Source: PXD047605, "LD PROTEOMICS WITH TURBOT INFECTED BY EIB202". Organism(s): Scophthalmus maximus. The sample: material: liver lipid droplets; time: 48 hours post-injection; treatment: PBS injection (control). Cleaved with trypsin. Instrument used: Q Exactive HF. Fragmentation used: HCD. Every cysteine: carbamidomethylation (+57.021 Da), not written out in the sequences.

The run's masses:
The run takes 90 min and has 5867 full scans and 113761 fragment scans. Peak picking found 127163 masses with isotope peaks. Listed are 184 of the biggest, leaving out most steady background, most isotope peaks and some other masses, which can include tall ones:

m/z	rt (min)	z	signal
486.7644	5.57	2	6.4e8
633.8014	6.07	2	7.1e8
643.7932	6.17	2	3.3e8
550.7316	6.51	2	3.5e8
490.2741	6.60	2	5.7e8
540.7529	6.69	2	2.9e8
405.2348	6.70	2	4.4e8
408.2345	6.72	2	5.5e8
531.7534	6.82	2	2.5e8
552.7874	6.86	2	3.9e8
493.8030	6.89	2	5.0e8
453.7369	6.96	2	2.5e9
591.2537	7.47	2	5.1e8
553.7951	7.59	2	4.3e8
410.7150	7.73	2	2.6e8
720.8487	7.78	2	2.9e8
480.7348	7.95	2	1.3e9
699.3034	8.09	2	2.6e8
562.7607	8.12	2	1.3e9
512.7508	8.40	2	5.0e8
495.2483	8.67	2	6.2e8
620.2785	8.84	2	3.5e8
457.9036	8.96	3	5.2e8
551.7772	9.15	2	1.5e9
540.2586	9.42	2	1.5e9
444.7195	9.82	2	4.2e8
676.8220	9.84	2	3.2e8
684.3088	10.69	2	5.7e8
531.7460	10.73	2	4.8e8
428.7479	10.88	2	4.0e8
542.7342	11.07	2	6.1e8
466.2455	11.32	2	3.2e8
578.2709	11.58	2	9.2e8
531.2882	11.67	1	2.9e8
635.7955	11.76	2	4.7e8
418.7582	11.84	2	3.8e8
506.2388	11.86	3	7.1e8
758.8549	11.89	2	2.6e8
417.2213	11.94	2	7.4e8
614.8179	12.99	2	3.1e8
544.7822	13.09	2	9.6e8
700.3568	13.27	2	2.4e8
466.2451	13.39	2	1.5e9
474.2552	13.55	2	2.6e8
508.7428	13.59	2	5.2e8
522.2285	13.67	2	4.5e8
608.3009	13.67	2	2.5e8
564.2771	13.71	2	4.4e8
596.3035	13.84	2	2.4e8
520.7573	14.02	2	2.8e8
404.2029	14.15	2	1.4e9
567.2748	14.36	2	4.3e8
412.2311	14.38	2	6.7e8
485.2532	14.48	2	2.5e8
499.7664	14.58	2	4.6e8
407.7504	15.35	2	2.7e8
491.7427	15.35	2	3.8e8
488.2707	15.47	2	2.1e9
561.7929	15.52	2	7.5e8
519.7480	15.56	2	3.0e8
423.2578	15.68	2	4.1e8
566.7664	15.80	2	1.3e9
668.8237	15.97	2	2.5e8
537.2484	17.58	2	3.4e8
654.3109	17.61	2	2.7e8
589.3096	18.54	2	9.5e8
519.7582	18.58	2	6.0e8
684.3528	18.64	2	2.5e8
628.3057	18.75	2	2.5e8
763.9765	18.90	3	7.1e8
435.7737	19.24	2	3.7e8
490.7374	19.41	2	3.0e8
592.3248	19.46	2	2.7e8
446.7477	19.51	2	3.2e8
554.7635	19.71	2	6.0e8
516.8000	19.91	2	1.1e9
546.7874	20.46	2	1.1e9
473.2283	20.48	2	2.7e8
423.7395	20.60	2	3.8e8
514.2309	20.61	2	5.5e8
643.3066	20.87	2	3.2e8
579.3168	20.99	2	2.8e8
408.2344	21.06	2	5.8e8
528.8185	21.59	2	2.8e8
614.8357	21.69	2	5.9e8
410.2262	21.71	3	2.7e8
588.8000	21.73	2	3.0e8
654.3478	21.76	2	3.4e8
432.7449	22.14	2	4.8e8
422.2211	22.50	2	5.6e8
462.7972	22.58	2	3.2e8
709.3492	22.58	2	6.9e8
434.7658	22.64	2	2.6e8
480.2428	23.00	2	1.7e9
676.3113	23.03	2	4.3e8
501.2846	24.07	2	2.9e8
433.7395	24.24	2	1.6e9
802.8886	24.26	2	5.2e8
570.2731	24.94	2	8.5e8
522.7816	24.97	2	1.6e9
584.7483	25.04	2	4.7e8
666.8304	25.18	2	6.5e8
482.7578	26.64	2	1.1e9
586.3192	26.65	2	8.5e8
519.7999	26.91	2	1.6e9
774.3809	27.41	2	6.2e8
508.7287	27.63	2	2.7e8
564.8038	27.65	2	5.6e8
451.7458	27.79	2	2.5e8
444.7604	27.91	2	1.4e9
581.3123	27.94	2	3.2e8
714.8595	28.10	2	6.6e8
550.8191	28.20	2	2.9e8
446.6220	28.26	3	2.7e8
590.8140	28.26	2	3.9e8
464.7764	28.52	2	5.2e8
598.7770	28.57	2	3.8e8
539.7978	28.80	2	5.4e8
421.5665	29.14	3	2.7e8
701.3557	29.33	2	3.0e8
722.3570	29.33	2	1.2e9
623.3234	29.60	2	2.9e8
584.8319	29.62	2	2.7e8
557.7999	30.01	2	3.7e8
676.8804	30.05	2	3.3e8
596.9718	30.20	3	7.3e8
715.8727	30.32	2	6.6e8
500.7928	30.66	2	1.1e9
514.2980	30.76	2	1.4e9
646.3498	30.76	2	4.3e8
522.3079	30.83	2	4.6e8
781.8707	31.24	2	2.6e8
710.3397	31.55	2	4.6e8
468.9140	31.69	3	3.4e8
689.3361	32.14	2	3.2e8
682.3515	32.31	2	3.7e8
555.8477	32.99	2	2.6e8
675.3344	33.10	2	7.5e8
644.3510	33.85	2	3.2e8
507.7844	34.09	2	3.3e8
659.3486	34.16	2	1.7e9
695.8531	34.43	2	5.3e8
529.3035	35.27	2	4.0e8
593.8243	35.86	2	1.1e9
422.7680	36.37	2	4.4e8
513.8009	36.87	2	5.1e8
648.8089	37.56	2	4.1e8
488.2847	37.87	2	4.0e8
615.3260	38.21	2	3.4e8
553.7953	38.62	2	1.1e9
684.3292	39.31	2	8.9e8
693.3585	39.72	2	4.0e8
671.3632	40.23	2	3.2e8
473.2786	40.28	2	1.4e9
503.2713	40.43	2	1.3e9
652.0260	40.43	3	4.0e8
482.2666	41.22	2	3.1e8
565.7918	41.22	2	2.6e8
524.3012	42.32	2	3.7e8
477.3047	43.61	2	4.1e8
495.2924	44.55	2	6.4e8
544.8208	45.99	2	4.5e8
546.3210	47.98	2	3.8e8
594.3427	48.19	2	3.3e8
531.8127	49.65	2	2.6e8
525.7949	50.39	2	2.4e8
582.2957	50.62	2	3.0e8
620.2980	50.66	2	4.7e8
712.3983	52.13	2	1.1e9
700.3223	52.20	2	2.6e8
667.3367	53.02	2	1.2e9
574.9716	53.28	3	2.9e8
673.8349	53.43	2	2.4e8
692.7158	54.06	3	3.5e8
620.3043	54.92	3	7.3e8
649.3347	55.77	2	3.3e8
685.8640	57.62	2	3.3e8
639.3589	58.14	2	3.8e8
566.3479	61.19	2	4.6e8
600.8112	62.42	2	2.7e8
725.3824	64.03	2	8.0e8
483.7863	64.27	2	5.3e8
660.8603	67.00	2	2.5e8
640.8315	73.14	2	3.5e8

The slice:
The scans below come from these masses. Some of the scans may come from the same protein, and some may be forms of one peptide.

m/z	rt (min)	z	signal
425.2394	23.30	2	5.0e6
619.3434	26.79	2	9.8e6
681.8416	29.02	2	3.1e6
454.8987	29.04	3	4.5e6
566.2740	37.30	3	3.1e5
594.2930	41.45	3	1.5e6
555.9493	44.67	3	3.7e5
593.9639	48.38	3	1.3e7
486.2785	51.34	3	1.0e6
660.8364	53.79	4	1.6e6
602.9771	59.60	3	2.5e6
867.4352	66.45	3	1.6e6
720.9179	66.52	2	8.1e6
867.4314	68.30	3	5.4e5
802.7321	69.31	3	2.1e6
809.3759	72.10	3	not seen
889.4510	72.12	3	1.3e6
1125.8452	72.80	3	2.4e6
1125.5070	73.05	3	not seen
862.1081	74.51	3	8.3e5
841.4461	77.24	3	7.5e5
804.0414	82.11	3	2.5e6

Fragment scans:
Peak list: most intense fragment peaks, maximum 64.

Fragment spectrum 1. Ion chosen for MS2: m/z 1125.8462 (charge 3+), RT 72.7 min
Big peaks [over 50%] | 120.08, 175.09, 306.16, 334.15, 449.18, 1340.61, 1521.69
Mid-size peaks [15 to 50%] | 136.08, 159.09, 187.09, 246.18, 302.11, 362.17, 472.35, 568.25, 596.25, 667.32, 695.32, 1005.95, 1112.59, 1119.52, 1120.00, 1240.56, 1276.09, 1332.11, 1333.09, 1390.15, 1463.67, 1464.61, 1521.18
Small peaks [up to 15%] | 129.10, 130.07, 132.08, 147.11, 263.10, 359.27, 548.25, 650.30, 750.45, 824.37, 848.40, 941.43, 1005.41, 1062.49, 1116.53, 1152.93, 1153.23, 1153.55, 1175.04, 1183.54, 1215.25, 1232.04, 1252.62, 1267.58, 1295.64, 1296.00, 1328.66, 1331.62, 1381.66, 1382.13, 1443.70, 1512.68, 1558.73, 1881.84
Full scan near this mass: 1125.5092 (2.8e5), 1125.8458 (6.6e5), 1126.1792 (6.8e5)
Call: FWDFVEANQNIEGEHDDTDQAYYDLIVK selected as M+1, near certain, 99%
Matched peaks:
ion	m/z
y1	147.11
y2	246.18
y3	359.27
y4	472.35
y6	750.45
y9	1112.59
y11	1328.66
y12	1443.70
y13	1558.73
y14(2+)	848.40
y16	1881.84
y16(2+)	941.43
y17(2+)	1005.95
y18(2+)	1062.49
y19(2+)	1119.52
y20(2+)	1183.54
y21(2+)	1240.56
y22(2+)	1276.09
y23(2+)	1340.61
y24(2+)	1390.15
y25(2+)	1463.67
y26(2+)	1521.18
b2	334.15
b3	449.18
b4	596.25
b5	695.32
b6	824.37
y1-H2O	129.10
y20-NH3(2+)	1175.04
y21-NH3(2+)	1232.04
y22-NH3(2+)	1267.58
y23-H2O(2+)	1331.62
y23-NH3(2+)	1332.11
y26-NH3(2+)	1512.68
a2	306.16
a5	667.32
int DF	263.10
int WD	302.11
int DFV	362.17
int WDFV	548.25
imm(F)	120.08
imm(Y)	136.08
imm(W)	159.09
y26(2+) M+1	1521.69

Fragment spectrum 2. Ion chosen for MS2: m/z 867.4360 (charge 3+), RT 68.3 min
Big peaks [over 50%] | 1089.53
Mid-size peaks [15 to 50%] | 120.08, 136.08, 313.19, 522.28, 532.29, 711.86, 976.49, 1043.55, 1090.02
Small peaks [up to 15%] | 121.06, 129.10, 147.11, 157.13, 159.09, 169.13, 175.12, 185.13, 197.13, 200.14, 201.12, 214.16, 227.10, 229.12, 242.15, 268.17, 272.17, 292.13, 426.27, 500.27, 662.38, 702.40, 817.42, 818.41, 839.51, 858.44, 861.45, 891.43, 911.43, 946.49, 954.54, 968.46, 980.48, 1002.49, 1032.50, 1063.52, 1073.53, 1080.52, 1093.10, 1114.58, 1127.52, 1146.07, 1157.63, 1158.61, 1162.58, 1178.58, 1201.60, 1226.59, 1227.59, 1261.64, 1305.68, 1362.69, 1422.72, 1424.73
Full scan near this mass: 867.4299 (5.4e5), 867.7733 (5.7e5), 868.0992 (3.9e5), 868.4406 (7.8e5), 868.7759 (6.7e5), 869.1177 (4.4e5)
Call: AYYQQTGVGPLPVVM[+15.9949]YN[+0.9840]GIPYPR, near certain, 99%
Matched peaks:
ion	m/z
y1	175.12
y2	272.17
y4	532.29
y6	702.40
y7	817.42
y8	980.48
y9	1127.52
y10	1226.59
y12	1422.72
y12(2+)	711.86
b8	911.43
b9	968.46
b11	1178.58
y9-CH4SO	1063.52
int GPL	268.17
imm(Y)	136.08
y10 M+1	1227.59

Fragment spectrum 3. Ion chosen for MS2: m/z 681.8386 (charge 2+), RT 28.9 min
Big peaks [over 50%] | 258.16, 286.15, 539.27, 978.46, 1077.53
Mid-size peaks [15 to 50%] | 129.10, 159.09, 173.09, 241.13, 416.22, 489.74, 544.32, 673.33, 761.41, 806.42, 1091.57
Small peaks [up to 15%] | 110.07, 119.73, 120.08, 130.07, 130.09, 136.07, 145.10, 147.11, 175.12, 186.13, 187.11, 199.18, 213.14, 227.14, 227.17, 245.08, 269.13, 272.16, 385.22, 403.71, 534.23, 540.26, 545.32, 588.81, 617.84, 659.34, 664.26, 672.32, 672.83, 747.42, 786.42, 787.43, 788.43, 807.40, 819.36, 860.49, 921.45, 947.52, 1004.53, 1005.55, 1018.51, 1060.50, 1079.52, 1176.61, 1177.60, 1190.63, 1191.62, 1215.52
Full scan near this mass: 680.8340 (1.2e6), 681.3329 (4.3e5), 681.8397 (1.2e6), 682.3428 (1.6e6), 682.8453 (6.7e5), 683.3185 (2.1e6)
Call: WVVGDFDKPSGR, very likely, 90%
Matched peaks:
ion	m/z
y1	175.12
y4	416.22
y5	544.32
y6	659.34
y7	806.42
y7(2+)	403.71
y8	921.45
y9	978.46
y9(2+)	489.74
y10	1077.53
y10(2+)	539.27
y11	1176.61
y11(2+)	588.81
b2	286.15
b3	385.22
b7	819.36
y10-NH3	1060.50
a2	258.16
parent-NH3(2+)	673.33
imm(F)	120.08
imm(W)	159.09

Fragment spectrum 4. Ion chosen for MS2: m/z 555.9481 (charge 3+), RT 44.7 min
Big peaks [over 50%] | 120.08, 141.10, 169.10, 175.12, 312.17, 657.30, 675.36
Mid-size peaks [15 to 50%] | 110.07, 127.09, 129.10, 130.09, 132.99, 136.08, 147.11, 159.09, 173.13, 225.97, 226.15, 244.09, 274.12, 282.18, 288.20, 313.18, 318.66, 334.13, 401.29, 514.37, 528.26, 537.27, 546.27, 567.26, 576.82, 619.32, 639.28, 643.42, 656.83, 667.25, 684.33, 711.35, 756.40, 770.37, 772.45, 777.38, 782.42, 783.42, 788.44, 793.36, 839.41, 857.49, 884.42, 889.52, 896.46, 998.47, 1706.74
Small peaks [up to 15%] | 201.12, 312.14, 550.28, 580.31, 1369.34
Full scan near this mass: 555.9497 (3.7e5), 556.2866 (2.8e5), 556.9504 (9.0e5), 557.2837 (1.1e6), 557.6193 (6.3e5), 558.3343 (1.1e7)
Call: PAISWINNLETDHR, near certain, 99%
Matched peaks:
ion	m/z
y1	175.12
y2	312.17
y4	528.26
y5	657.30
y6	770.37
y7	884.42
y8	998.47
b2	169.10
b3	282.18
b7	782.42
b8	896.46
y5-H2O	639.28
y11-NH3(2+)	684.33
a2	141.10
parent-NH3(3+)	550.28
int IS-CO	173.13
int IS	201.12
int SW	274.12
imm(H)	110.07
imm(W)	159.09

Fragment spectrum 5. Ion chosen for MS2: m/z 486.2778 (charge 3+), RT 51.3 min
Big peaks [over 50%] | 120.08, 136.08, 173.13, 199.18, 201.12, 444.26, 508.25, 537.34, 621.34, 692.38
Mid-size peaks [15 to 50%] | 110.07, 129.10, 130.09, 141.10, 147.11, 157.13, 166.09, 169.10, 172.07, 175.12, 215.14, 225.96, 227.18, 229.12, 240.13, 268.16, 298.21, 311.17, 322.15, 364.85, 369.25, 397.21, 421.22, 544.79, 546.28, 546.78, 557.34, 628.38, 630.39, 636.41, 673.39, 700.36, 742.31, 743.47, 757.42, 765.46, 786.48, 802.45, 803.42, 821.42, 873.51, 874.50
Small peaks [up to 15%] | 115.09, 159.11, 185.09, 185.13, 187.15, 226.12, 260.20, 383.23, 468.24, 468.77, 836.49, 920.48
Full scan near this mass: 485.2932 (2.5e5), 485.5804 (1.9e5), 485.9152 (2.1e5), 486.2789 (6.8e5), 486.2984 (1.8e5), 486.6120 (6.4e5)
Call: ILAAPAVEALSVM[+15.9949]R, near certain, 99%
Matched peaks:
ion	m/z
y1	175.12
y2	322.15
y3	421.22
y4	508.25
y5	621.34
y5(2+)	311.17
y6	692.38
y7	821.42
y8	920.48
y10(2+)	544.79
b2	227.18
b3	298.21
b4	369.25
b6	537.34
b7	636.41
b8	765.46
b9	836.49
y4-CH4SO	444.26
y5-CH4SO	557.34
y6-CH4SO	628.38
y7-CH4SO	757.42
y7-H2O	803.42
a2	199.18
int AAP	240.13
int PAV	268.16
int PAVE	397.21
int PAVEA	468.24

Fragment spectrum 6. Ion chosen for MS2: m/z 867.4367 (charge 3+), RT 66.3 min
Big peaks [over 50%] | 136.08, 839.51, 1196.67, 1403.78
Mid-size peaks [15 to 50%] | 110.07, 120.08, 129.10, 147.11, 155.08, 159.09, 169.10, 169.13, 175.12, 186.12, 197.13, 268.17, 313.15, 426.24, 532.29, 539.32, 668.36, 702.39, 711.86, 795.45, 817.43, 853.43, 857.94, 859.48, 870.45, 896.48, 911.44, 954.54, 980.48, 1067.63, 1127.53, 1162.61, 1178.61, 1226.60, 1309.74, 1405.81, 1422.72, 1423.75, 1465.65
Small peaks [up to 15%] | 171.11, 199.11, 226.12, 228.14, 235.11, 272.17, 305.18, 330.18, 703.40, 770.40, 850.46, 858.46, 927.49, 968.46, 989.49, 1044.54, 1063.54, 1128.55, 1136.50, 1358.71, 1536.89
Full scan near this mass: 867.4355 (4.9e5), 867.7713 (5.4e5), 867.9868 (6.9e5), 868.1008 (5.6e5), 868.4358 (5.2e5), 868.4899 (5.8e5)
Same precursor as scan 2, but 2 min earlier. Shared peaks include that scan's y4, y6, y7, y8, y9, y10, y12 and y12(2+).
Call: AYYQQTGVGPLPVVM[+15.9949]YN[+0.9840]GIPYPR, near certain, 99%
Matched peaks:
ion	m/z
y1	175.12
y2	272.17
y4	532.29
y6	702.39
y7	817.43
y8	980.48
y9	1127.53
y10	1226.60
y12	1422.72
y12(2+)	711.86
b2	235.11
b8	911.44
b9	968.46
b11	1178.61
int GPL	268.17
imm(Y)	136.08

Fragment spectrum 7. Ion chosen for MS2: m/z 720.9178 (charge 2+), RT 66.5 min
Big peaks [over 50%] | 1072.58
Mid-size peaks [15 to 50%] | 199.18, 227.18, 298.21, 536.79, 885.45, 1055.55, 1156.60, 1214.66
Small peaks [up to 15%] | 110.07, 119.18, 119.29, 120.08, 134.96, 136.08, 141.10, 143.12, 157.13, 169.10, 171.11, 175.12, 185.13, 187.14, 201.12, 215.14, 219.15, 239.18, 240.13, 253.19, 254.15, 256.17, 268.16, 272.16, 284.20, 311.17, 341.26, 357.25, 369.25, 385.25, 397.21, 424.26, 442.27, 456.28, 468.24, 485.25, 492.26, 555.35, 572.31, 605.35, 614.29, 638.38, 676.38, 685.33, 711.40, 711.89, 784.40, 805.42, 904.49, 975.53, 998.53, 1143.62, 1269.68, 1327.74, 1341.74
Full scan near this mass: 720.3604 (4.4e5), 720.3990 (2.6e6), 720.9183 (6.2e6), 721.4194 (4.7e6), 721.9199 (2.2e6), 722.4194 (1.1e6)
Compared with scan 5, the neutral mass is about 15.99 Da lighter. The peaks in common include scan 5's b2, b3, b4 and y1. Shifted by that mass: scan 5's y4 to 492.26, y5 to 605.35, y6 to 676.38, y7 to 805.42, y8 to 904.49.
Call: ILAAPAVEALSVMR, near certain, 99%
Matched peaks:
ion	m/z
y1	175.12
y4	492.26
y5	605.35
y6	676.38
y7	805.42
y8	904.49
y9	975.53
y10	1072.58
y10(2+)	536.79
y11	1143.62
y11(2+)	572.31
y12	1214.66
y13	1327.74
b2	227.18
b3	298.21
b4	369.25
y10-NH3	1055.55
a2	199.18
a4	341.26
int AP-CO	141.10
int AV-CO	143.12
int LA-CO	157.13
int AP	169.10
int AV	171.11
int LA	185.13
int LS	201.12
int AAP	240.13
int ALS-H2O	254.15
int LAA	256.17
int PAV	268.16
int ALS	272.16
int AAPA	311.17
int PAVE	397.21
int PAVEA	468.24

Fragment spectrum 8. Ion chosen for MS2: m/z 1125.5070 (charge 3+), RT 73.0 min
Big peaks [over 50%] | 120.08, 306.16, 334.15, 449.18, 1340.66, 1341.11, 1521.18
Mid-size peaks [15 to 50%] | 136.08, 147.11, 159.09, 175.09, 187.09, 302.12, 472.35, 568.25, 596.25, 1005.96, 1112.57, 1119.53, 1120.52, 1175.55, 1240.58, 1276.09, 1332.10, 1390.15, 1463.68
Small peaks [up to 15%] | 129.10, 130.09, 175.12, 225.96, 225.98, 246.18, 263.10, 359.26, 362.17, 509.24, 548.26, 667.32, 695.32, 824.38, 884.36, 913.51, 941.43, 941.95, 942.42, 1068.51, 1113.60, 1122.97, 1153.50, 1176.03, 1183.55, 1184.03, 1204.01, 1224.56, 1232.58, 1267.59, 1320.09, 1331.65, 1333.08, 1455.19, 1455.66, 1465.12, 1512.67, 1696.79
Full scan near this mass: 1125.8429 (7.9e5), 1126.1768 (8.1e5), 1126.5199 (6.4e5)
Call: FWDFVEANQNIEGEHDDTDQAYYDLIVK, near certain, 99%
Matched peaks:
ion	m/z
y1	147.11
y2	246.18
y3	359.26
y4	472.35
y7	913.51
y16(2+)	941.43
y17(2+)	1005.96
y19(2+)	1119.53
y20(2+)	1183.55
y21(2+)	1240.58
y22(2+)	1276.09
y24(2+)	1390.15
y25(2+)	1463.68
y26(2+)	1521.18
b2	334.15
b3	449.18
b4	596.25
b5	695.32
b6	824.38
y1-H2O	129.10
y1-NH3	130.09
y22-NH3(2+)	1267.59
y23-NH3(2+)	1332.10
y26-NH3(2+)	1512.67
b19-H2O(2+)	1122.97
a2	306.16
a4	568.25
int DF	263.10
int WD	302.12
int DFV	362.17
int WDFV	548.26
imm(F)	120.08
imm(Y)	136.08
imm(W)	159.09

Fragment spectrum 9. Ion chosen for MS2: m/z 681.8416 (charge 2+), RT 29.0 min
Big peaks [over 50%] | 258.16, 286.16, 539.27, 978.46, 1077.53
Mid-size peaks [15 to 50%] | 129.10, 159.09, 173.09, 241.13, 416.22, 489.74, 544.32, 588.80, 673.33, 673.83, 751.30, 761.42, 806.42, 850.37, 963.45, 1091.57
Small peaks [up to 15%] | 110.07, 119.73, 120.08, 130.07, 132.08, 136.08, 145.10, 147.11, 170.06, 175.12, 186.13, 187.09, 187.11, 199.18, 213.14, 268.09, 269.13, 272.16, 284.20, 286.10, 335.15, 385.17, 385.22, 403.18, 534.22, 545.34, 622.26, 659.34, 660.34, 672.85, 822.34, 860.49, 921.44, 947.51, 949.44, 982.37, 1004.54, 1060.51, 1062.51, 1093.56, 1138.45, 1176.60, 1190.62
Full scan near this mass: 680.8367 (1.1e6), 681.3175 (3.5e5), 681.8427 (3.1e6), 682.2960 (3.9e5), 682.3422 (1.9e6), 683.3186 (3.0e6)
The same precursor as scan 3 and at about the same time. The peaks in common include that scan's y7, y8, y9, y9(2+), y10, y10(2+), y11 and y11(2+).
Call: WVVGDFDKPSGR, near certain, 99%
Matched peaks:
ion	m/z
y1	175.12
y4	416.22
y5	544.32
y6	659.34
y7	806.42
y8	921.44
y9	978.46
y9(2+)	489.74
y10	1077.53
y10(2+)	539.27
y11	1176.60
y11(2+)	588.80
b2	286.16
b3	385.22
y10-NH3	1060.51
a2	258.16
parent-NH3(2+)	673.33
imm(F)	120.08
imm(W)	159.09
parent-NH3(2+) M+1	673.83

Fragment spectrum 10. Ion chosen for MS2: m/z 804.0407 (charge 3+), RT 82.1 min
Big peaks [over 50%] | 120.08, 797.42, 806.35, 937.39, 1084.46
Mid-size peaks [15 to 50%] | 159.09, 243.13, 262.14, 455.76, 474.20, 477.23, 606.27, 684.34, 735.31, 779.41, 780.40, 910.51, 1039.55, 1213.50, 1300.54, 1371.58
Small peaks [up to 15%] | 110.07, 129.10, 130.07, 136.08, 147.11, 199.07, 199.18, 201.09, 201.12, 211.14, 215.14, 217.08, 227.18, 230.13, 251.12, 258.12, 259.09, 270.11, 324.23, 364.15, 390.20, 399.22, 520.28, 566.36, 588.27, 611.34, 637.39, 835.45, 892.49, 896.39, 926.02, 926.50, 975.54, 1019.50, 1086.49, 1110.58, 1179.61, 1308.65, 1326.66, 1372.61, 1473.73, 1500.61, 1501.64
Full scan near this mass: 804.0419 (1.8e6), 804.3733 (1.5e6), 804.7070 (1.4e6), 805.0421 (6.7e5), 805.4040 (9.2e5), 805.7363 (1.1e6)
Call: WADTPLLLEASEFMAEESQDK, near certain, 98%
Matched peaks:
ion	m/z
y1	147.11
y2	262.14
y3	390.20
y4	477.23
y5	606.27
y6	735.31
y7	806.35
y8	937.39
y9	1084.46
y10	1213.50
y11	1300.54
y12	1371.58
y13	1500.61
y18(2+)	1019.50
b2	258.12
b4	474.20
b6	684.34
b7	797.42
b8	910.51
b9	1039.55
b10	1110.58
b12	1326.66
b13	1473.73
y1-H2O	129.10
y5-H2O	588.27
b7-H2O	779.41
b8-H2O	892.49
b11-H2O	1179.61
b12-H2O	1308.65
a2	230.13
int DT-H2O	199.07
int LL-CO	199.18
int EA	201.09
int PL	211.14
int LE-CO	215.14
int DT	217.08
int LL	227.18
int LE	243.13
int EE	259.09
int PLL	324.23
int SEF	364.15
int PLLLE	566.36
int PLLLEA	637.39
imm(F)	120.08
imm(W)	159.09

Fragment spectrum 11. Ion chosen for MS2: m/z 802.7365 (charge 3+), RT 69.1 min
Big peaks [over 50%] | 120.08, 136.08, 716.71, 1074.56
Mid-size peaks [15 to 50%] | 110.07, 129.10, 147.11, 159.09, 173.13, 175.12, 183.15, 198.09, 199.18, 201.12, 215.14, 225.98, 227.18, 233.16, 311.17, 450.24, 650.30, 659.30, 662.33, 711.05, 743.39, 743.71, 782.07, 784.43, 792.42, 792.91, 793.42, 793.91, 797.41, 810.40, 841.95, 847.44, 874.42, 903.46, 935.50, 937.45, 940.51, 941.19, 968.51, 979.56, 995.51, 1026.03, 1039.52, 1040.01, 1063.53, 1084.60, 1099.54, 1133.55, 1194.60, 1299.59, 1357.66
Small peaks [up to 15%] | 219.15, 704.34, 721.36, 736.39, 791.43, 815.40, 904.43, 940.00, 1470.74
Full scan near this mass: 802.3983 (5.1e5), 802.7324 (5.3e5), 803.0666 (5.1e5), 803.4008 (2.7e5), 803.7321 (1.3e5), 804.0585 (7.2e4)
Call: GSNPDGPVVILYAEFGKPDFQR, very likely, 90%
Matched peaks:
ion	m/z
y1	175.12
y3	450.24
y5	662.33
y7	847.44
y10	1194.60
y11	1357.66
y12	1470.74
y13(2+)	792.42
y14(2+)	841.95
y16(2+)	940.00
y17(2+)	968.51
y18(2+)	1026.03
y19(2+)	1074.56
y19(3+)	716.71
imm(F)	120.08
imm(Y)	136.08

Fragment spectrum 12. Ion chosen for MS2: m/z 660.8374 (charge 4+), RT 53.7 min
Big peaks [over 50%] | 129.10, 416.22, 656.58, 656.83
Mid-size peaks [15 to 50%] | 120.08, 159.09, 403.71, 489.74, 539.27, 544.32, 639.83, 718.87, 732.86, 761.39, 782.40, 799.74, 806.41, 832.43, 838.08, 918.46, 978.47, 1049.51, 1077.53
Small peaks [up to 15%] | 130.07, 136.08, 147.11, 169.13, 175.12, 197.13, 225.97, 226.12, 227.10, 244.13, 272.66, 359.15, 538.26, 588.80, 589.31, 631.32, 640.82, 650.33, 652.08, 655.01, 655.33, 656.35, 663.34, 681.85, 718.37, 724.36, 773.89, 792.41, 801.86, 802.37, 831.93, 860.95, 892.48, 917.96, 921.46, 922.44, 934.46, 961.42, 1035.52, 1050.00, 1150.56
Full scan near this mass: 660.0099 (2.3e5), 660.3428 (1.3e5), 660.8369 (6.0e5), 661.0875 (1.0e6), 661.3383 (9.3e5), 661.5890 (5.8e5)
Compared with scan 9, this peptide measures about 1277.65 Da heavier. Shared peaks include that scan's y4, y5, y7, y9, y9(2+), y10, y10(2+) and y11(2+).
Call: KDDGYVRPVTFWVVGDFDKPSGR, near certain, 99%
Matched peaks:
ion	m/z
y1	175.12
y4	416.22
y5	544.32
y5(2+)	272.66
y7	806.41
y7(2+)	403.71
y9	978.47
y9(2+)	489.74
y10	1077.53
y10(2+)	539.27
y11(2+)	588.80
y12(2+)	681.85
y17(3+)	655.01
y20(3+)	761.39
y21(3+)	799.74
y22(3+)	838.08
b2	244.13
b3	359.15
b11(2+)	639.83
b12(2+)	732.86
b13(2+)	782.40
b14(2+)	831.93
b16(2+)	917.96
b2-H2O	226.12
b2-NH3	227.10
b11-NH3(2+)	631.32
b12-NH3(2+)	724.36
b13-NH3(2+)	773.89
parent-NH3(4+)	656.58
int PV-CO	169.13
int PV	197.13
imm(F)	120.08
imm(Y)	136.08
imm(W)	159.09
y11(2+) M+1	589.31
parent-NH3(4+) M+1	656.83
b16(2+) M+1	918.46

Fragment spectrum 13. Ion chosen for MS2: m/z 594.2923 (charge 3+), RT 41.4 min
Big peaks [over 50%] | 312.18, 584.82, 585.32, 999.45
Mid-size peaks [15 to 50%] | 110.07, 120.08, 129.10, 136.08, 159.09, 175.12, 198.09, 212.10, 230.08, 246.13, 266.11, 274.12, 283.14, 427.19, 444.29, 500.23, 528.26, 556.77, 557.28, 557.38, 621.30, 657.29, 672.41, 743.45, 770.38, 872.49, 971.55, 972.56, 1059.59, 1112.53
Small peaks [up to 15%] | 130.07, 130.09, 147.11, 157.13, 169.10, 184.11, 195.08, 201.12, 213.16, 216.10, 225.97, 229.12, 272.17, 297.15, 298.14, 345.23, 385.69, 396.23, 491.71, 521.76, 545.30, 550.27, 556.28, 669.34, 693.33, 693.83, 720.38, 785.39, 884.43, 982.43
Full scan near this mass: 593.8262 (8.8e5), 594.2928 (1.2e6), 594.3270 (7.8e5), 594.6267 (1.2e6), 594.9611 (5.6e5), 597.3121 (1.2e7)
Compared with scan 4, this peptide measures about 115.03 Da heavier. Shared peaks include that scan's y1, y2, y4, y5, y6 and y7.
Call: NPAISWIN[+0.9840]NLETDHR, very likely, 90% or NPAISWINN[+0.9840]LETDHR, long shot, 5%
Too few site-determining ions to place the modification firmly.
Matched peaks for the leading candidate:
ion	m/z
y1	175.12
y2	312.18
y4	528.26
y5	657.29
y6	770.38
y6(2+)	385.69
y7	884.43
y8	999.45
y8(2+)	500.23
y9	1112.53
y9(2+)	556.77
y11(2+)	693.33
y13(2+)	785.39
y14(3+)	556.28
b2	212.10
b3	283.14
b4	396.23
b6	669.34
y8-NH3	982.43
y8-NH3(2+)	491.71
b2-NH3	195.08
b3-NH3	266.11
a2	184.11
int PA	169.10
int IS	201.12
int IN[+0.9840]	229.12
int N[+0.9840]N	230.08
int SW-CO	246.13
int SW	274.12
imm(H)	110.07
imm(W)	159.09

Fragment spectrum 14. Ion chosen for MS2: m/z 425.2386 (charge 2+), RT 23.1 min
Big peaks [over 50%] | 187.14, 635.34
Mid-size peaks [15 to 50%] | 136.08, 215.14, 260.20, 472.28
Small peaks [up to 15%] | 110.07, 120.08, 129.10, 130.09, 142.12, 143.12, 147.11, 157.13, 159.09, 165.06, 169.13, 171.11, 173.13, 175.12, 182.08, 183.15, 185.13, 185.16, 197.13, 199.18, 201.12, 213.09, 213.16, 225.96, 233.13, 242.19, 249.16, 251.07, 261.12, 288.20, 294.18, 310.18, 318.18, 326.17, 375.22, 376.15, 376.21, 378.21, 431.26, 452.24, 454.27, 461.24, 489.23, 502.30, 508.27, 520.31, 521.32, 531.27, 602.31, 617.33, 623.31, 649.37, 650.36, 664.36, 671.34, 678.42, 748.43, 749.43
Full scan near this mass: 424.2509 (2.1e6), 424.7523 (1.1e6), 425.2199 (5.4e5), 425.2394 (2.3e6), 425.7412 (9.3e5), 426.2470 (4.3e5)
Call: TLYPDIK, near certain, 99%
Matched peaks:
ion	m/z
y1	147.11
y2	260.20
y3	375.22
y4	472.28
y5	635.34
y5(2+)	318.18
y6	748.43
b2	215.14
b3	378.21
y1-H2O	129.10
y1-NH3	130.09
y2-H2O	242.19
y4-H2O	454.27
y5-H2O	617.33
b2-H2O	197.13
a2	187.14
int PD	213.09
int YP-CO	233.13
int YP	261.12
int PDI	326.17
int YPD	376.15
int LYPD	489.23
imm(Y)	136.08

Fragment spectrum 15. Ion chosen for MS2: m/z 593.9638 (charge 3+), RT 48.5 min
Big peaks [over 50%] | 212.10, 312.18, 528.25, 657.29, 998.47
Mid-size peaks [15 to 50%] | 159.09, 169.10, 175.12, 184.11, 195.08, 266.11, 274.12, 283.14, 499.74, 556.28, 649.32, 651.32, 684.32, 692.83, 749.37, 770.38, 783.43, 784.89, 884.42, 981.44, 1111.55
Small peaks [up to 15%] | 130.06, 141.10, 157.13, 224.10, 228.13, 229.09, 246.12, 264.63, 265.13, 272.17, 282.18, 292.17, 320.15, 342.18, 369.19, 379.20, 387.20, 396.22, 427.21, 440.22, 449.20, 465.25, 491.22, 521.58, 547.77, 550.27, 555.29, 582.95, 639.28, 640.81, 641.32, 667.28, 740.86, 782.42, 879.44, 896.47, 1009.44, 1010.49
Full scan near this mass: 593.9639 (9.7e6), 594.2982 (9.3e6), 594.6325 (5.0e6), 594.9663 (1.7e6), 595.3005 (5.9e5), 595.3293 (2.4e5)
Compared with scan 13, the neutral mass is about 0.99 Da lighter. Recurring here: scan 13's b3, b4, y1, y2, y4, y5, y6 and y7. Moved by the same mass, divided by the ion's charge: scan 13's y8 to 998.47, y8(2+) to 499.74, y9 to 1111.55, y9(2+) to 556.28, y11(2+) to 692.83.
Call: NPAISWINNLETDHR, near certain, 99%
Matched peaks:
ion	m/z
y1	175.12
y2	312.18
y3	427.21
y4	528.25
y4(2+)	264.63
y5	657.29
y6	770.38
y7	884.42
y8	998.47
y8(2+)	499.74
y9	1111.55
y9(2+)	556.28
y10(2+)	649.32
y11(2+)	692.83
y13(2+)	784.89
b2	212.10
b3	283.14
b4	396.22
b7	782.42
b8	896.47
y5-H2O	639.28
y5-H2O(2+)	320.15
y8-NH3	981.44
y8-NH3(2+)	491.22
y9-NH3(2+)	547.77
y10-NH3(2+)	640.81
y11-NH3(2+)	684.32
y12-NH3(2+)	740.86
b2-NH3	195.08
b3-H2O	265.13
b3-NH3	266.11
b4-NH3	379.20
b5-H2O	465.25
b6-H2O	651.32
b8-NH3	879.44
a2	184.11
int PA-CO	141.10
int PA	169.10
int IN	228.13
int NN	229.09
int SW-CO	246.12
int SW	274.12
int PAI	282.18
int INN	342.18
int ISW-H2O	369.19
int ISW	387.20
int PAISW	555.29
imm(W)	159.09

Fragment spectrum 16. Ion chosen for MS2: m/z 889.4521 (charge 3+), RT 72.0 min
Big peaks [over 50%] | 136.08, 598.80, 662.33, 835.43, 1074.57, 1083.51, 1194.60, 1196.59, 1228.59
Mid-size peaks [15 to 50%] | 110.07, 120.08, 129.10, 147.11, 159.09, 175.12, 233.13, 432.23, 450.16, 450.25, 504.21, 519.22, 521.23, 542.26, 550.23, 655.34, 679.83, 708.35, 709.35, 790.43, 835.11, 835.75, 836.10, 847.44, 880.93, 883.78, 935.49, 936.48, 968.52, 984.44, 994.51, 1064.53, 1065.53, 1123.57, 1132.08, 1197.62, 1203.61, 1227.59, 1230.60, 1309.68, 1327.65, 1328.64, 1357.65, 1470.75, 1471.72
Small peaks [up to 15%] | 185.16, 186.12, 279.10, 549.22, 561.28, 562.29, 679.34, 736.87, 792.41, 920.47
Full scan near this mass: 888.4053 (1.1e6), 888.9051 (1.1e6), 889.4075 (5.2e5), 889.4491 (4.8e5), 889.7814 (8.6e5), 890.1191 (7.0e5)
Compared with scan 11, the neutral mass is about 260.15 Da heavier. Shared peaks include that scan's y5, y7, y10, y11, y12, y13(2+), y17(2+) and y19(2+).
Call: YPGSNPDGPVVILYAEFGKPDFQR, likely, 80% or PYGSNPDGPVVILYAEFGKPDFQR, long shot, 10%
Two adjacent residues could be the other way round.
Matched peaks for the leading candidate:
ion	m/z
y1	175.12
y3	450.25
y5	662.33
y6	790.43
y7	847.44
y8	994.51
y9(2+)	562.29
y10	1194.60
y11	1357.65
y11(2+)	679.34
y12	1470.75
y13(2+)	792.41
y17(2+)	968.52
y19(2+)	1074.57
y22(2+)	1203.61
b5	519.22
b10	984.44
b11	1083.51
b12	1196.59
b13	1309.68
a2	233.13
parent-NH3(3+)	883.78
int GK	186.12
imm(F)	120.08
imm(Y)	136.08
y11(2+) M+1	679.83
Likely co-fragmented peptide: YDGNVYENLFEWAR (2+, m/z 888.40): b2 279.10, y3 432.23, b4 450.16, y4 561.28, y5 708.35, y8 1064.53, y9 1227.59

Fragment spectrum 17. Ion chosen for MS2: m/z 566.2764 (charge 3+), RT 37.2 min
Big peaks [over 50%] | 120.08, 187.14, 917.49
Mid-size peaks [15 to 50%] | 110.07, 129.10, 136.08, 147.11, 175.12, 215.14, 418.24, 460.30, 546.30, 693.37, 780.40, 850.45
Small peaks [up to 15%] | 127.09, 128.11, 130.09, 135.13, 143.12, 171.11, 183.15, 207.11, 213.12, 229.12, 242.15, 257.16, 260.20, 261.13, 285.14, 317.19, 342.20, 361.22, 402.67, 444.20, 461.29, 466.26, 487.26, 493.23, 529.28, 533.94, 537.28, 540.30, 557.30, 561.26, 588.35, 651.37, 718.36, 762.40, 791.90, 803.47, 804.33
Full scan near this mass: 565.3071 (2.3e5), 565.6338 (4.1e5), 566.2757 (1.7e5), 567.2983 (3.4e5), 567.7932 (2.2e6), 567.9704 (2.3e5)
Call: VWQM[+15.9949]QDLSFQTAAR, near certain, 99%
Matched peaks:
ion	m/z
y1	175.12
y3	317.19
y4	418.24
y5	546.30
y6	693.37
y7	780.40
b6	804.33
y7-H2O	762.40
imm(F)	120.08

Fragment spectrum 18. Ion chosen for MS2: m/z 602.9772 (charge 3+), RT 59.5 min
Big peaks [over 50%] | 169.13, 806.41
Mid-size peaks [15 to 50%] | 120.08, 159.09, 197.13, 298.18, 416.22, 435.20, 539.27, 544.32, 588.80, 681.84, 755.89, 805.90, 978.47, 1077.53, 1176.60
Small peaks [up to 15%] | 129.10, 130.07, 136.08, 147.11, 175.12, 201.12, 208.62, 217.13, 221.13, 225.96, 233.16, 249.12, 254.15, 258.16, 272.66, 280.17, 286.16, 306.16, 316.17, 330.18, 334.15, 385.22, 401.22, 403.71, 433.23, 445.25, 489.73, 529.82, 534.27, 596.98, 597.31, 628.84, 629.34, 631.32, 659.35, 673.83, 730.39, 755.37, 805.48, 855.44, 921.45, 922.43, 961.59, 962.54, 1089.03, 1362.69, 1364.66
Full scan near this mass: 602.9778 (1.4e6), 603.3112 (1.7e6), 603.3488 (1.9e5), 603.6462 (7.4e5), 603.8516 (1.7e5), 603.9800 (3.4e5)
Against scan 9, the neutral mass is about 444.24 Da heavier. Shared peaks include scan 9's y6, y8, y9, y9(2+), y10, y10(2+), y11 and y11(2+). Moved by the same mass: scan 9's b2 to 730.39 (b6 here).
Call: PVTFWVVGDFDKPSGR, near certain, 99%
Matched peaks:
ion	m/z
y1	175.12
y4	416.22
y4(2+)	208.62
y5	544.32
y5(2+)	272.66
y6	659.35
y6(2+)	330.18
y7(2+)	403.71
y8	921.45
y9	978.47
y9(2+)	489.73
y10	1077.53
y10(2+)	539.27
y11	1176.60
y11(2+)	588.80
y12	1362.69
y12(2+)	681.84
y13(2+)	755.37
y14(2+)	805.90
y15(2+)	855.44
b2	197.13
b3	298.18
b4	445.25
b5	631.32
b6	730.39
b3-H2O	280.17
a2	169.13
parent-H2O(3+)	596.98
parent-NH3(3+)	597.31
int VT	201.12
int TF-CO	221.13
int TF	249.12
int WV-CO	258.16
int WV	286.16
int FW-CO	306.16
int FW	334.15
int FWV	433.23
int TFW	435.20
int VTFW	534.27
imm(F)	120.08
imm(W)	159.09
y14(2+) M+1	806.41

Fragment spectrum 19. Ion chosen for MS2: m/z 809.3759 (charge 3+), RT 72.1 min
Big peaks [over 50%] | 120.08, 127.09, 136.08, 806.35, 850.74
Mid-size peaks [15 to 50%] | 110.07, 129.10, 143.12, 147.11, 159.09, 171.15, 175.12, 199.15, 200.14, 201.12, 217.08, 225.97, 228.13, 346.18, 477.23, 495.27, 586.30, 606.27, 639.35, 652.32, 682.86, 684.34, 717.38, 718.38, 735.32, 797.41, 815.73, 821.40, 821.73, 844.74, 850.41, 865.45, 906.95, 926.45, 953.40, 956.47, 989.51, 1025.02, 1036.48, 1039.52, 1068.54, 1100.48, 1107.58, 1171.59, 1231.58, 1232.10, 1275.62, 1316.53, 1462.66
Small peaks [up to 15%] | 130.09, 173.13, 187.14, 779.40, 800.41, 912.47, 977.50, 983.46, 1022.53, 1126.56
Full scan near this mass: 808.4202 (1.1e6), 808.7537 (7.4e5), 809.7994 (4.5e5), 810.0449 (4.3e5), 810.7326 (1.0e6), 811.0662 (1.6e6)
Against scan 10, this peptide measures about 16.01 Da heavier. The peaks in common include scan 10's b6, b7, y1, y4, y5, y6 and y7. Moved by the same mass: scan 10's y8 to 953.40, y11 to 1316.53.
Call: WADTPLLLEASEFM[+15.9949]AEESQDK, very likely, 90%
Matched peaks:
ion	m/z
y1	147.11
y4	477.23
y5	606.27
y6	735.32
y7	806.35
y8	953.40
y11	1316.53
b6	684.34
b7	797.41
y1-H2O	129.10
y1-NH3	130.09
b7-H2O	779.40
imm(F)	120.08
imm(W)	159.09

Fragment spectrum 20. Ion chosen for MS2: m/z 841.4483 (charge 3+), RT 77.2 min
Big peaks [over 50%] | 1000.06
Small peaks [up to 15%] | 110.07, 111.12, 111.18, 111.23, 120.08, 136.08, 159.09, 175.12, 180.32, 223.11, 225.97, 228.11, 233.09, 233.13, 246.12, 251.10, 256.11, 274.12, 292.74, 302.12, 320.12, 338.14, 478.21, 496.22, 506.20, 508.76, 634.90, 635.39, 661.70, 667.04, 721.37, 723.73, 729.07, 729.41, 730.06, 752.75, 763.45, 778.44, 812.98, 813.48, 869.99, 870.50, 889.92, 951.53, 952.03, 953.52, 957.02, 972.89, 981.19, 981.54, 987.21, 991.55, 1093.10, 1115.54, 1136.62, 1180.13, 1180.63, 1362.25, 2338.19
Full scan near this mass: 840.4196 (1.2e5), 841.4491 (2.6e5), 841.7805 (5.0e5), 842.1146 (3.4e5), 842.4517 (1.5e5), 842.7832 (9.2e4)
Call: YSSWPYNVQELLRPTFPGVIR, near certain, 99%
Matched peaks:
ion	m/z
y1	175.12
y11(2+)	634.90
y13(2+)	763.45
y14(2+)	812.98
y15(2+)	869.99
y16(2+)	951.53
y17(2+)	1000.06
y18(2+)	1093.10
y18(3+)	729.07
y19(2+)	1136.62
y20(2+)	1180.13
b2	251.10
b3	338.14
y17-NH3(2+)	991.55
b2-H2O	233.09
b3-H2O	320.12
b4-H2O	506.20
a2	223.11
int SW-CO	246.12
int SW-H2O	256.11
int SW	274.12
imm(F)	120.08
imm(Y)	136.08
imm(W)	159.09
y18(3+) M+1	729.41
y14(2+) M+1	813.48
y16(2+) M+1	952.03
y20(2+) M+1	1180.63

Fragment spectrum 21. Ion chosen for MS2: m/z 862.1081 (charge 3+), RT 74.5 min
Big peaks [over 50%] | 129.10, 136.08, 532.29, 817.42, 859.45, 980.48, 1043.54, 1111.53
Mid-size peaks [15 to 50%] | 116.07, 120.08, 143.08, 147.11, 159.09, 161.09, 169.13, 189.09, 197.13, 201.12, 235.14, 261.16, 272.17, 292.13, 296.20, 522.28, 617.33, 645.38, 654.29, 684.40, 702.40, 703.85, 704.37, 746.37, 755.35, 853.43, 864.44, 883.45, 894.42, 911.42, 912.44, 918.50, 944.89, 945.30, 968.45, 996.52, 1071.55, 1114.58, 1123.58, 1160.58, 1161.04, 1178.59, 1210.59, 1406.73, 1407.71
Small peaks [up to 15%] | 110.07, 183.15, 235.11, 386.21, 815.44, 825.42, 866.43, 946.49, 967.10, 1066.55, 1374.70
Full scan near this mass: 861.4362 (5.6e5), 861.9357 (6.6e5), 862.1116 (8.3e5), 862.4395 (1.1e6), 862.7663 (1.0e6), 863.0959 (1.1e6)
Relative to scan 2, the neutral mass is about 15.98 Da lighter. Recurring here: scan 2's b8, b9, b11, y2, y4, y6, y7 and y8. Shifted by that mass, divided by the ion's charge: that scan's y9 to 1111.53, y10 to 1210.59, y12 to 1406.73, y12(2+) to 703.85.
Call: AYYQQTGVGPLPVVMYN[+0.9840]GIPYPR, very likely, 90%
Matched peaks:
ion	m/z
y2	272.17
y4	532.29
y5	645.38
y6	702.40
y7	817.42
y8	980.48
y9	1111.53
y10	1210.59
y12	1406.73
y12(2+)	703.85
b2	235.11
b5	654.29
b6	755.35
b8	911.42
b9	968.45
b11	1178.59
b13	1374.70
b11-H2O	1160.58
int PV-CO	169.13
int PV	197.13
int YQ	292.13
int PVV	296.20
int QTGV	386.21
imm(Y)	136.08

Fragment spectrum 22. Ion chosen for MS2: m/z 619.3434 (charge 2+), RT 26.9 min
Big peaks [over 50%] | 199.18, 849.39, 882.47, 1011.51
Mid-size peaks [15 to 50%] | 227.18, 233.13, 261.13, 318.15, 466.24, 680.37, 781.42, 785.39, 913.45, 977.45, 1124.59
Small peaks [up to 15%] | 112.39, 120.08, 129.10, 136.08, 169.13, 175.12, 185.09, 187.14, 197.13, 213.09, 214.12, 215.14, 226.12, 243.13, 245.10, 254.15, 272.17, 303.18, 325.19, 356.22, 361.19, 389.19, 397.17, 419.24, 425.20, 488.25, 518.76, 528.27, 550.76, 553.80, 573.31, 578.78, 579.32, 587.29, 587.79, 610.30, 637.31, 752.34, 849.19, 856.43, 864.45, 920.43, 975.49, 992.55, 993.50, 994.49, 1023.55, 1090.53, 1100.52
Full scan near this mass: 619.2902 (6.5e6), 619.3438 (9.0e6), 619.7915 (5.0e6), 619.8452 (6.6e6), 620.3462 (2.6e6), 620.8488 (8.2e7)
Call: ILETTTLYQR, near certain, 99%
Matched peaks:
ion	m/z
y1	175.12
y2	303.18
y3	466.24
y4	579.32
y5	680.37
y6	781.42
y7	882.47
y8	1011.51
y9	1124.59
b2	227.18
b3	356.22
y7-H2O	864.45
y8-H2O	993.50
y8-NH3	994.49
y9-H2O(2+)	553.80
a2	199.18
int TL-CO	187.14
int TL-H2O	197.13
int TL	215.14
int LE	243.13
imm(Y)	136.08

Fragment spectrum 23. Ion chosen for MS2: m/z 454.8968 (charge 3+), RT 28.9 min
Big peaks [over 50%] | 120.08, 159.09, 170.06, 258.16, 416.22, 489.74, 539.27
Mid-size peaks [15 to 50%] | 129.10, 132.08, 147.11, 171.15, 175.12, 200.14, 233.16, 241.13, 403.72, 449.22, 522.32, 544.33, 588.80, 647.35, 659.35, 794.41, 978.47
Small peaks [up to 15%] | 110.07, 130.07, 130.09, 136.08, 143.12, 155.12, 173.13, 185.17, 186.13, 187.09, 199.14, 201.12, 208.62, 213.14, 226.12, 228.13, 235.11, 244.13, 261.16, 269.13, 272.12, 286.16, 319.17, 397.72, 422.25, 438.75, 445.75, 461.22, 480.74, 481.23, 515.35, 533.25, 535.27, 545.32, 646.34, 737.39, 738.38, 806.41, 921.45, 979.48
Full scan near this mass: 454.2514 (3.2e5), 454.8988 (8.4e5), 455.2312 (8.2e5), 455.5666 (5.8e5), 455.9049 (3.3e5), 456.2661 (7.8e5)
The same neutral mass as scan 9, at another charge and at about the same time. Shared peaks include scan 9's y5, y6, y7, y8, y9, y9(2+), y10(2+) and y11(2+).
Call: WVVGDFDKPSGR, near certain, 99%
Matched peaks:
ion	m/z
y1	175.12
y3	319.17
y4	416.22
y4(2+)	208.62
y5	544.33
y6	659.35
y7	806.41
y7(2+)	403.72
y8	921.45
y8(2+)	461.22
y9	978.47
y9(2+)	489.74
y10(2+)	539.27
y11(2+)	588.80
b2	286.16
y9-H2O(2+)	480.74
a2	258.16
parent-NH3(3+)	449.22
int VV-CO	171.15
int VV	199.14
int DK	244.13
int VGD	272.12
imm(F)	120.08
imm(W)	159.09

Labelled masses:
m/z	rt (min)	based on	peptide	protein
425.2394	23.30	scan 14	TLYPDIK	uggt1
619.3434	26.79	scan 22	ILETTTLYQR	uggt1
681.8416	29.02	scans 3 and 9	WVVGDFDKPSGR	uggt1
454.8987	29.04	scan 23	WVVGDFDKPSGR	uggt1
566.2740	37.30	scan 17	VWQM[+15.9949]QDLSFQTAAR	uggt1
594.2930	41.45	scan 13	NPAISWIN[+0.9840]NLETDHR (site uncertain)	uggt1
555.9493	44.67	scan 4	PAISWINNLETDHR	uggt1
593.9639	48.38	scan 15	NPAISWINNLETDHR	uggt1
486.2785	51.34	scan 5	ILAAPAVEALSVM[+15.9949]R	uggt1
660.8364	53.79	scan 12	KDDGYVRPVTFWVVGDFDKPSGR	a variant or close relative of uggt1
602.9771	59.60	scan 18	PVTFWVVGDFDKPSGR	uggt1
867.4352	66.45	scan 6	AYYQQTGVGPLPVVM[+15.9949]YN[+0.9840]GIPYPR	uggt1
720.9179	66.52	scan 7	ILAAPAVEALSVMR	uggt1
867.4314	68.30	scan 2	AYYQQTGVGPLPVVM[+15.9949]YN[+0.9840]GIPYPR	uggt1
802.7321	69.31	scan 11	GSNPDGPVVILYAEFGKPDFQR	uggt1
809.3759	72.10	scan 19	WADTPLLLEASEFM[+15.9949]AEESQDK	uggt1
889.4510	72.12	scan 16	YPGSNPDGPVVILYAEFGKPDFQR (uncertain)	uggt1, if the peptide is right
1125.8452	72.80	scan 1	FWDFVEANQNIEGEHDDTDQAYYDLIVK selected as M+1	uggt1
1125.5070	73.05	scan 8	FWDFVEANQNIEGEHDDTDQAYYDLIVK	uggt1
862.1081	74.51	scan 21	AYYQQTGVGPLPVVMYN[+0.9840]GIPYPR	uggt1
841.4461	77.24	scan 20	YSSWPYNVQELLRPTFPGVIR	uggt1
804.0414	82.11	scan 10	WADTPLLLEASEFMAEESQDK	uggt1

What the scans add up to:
- Scans 1, 2, 3, 4, 5, 6, 7, 8, 9, 10, 11, 12, 13, 14, 15, 17, 18, 19, 20, 21, 22 and 23: 14 peptides of UDP-glucose ceramide glucosyltransferase-like 1 (uggt1, A0A8D3E7J9) or of its close relatives. Scan 16 may belong here too.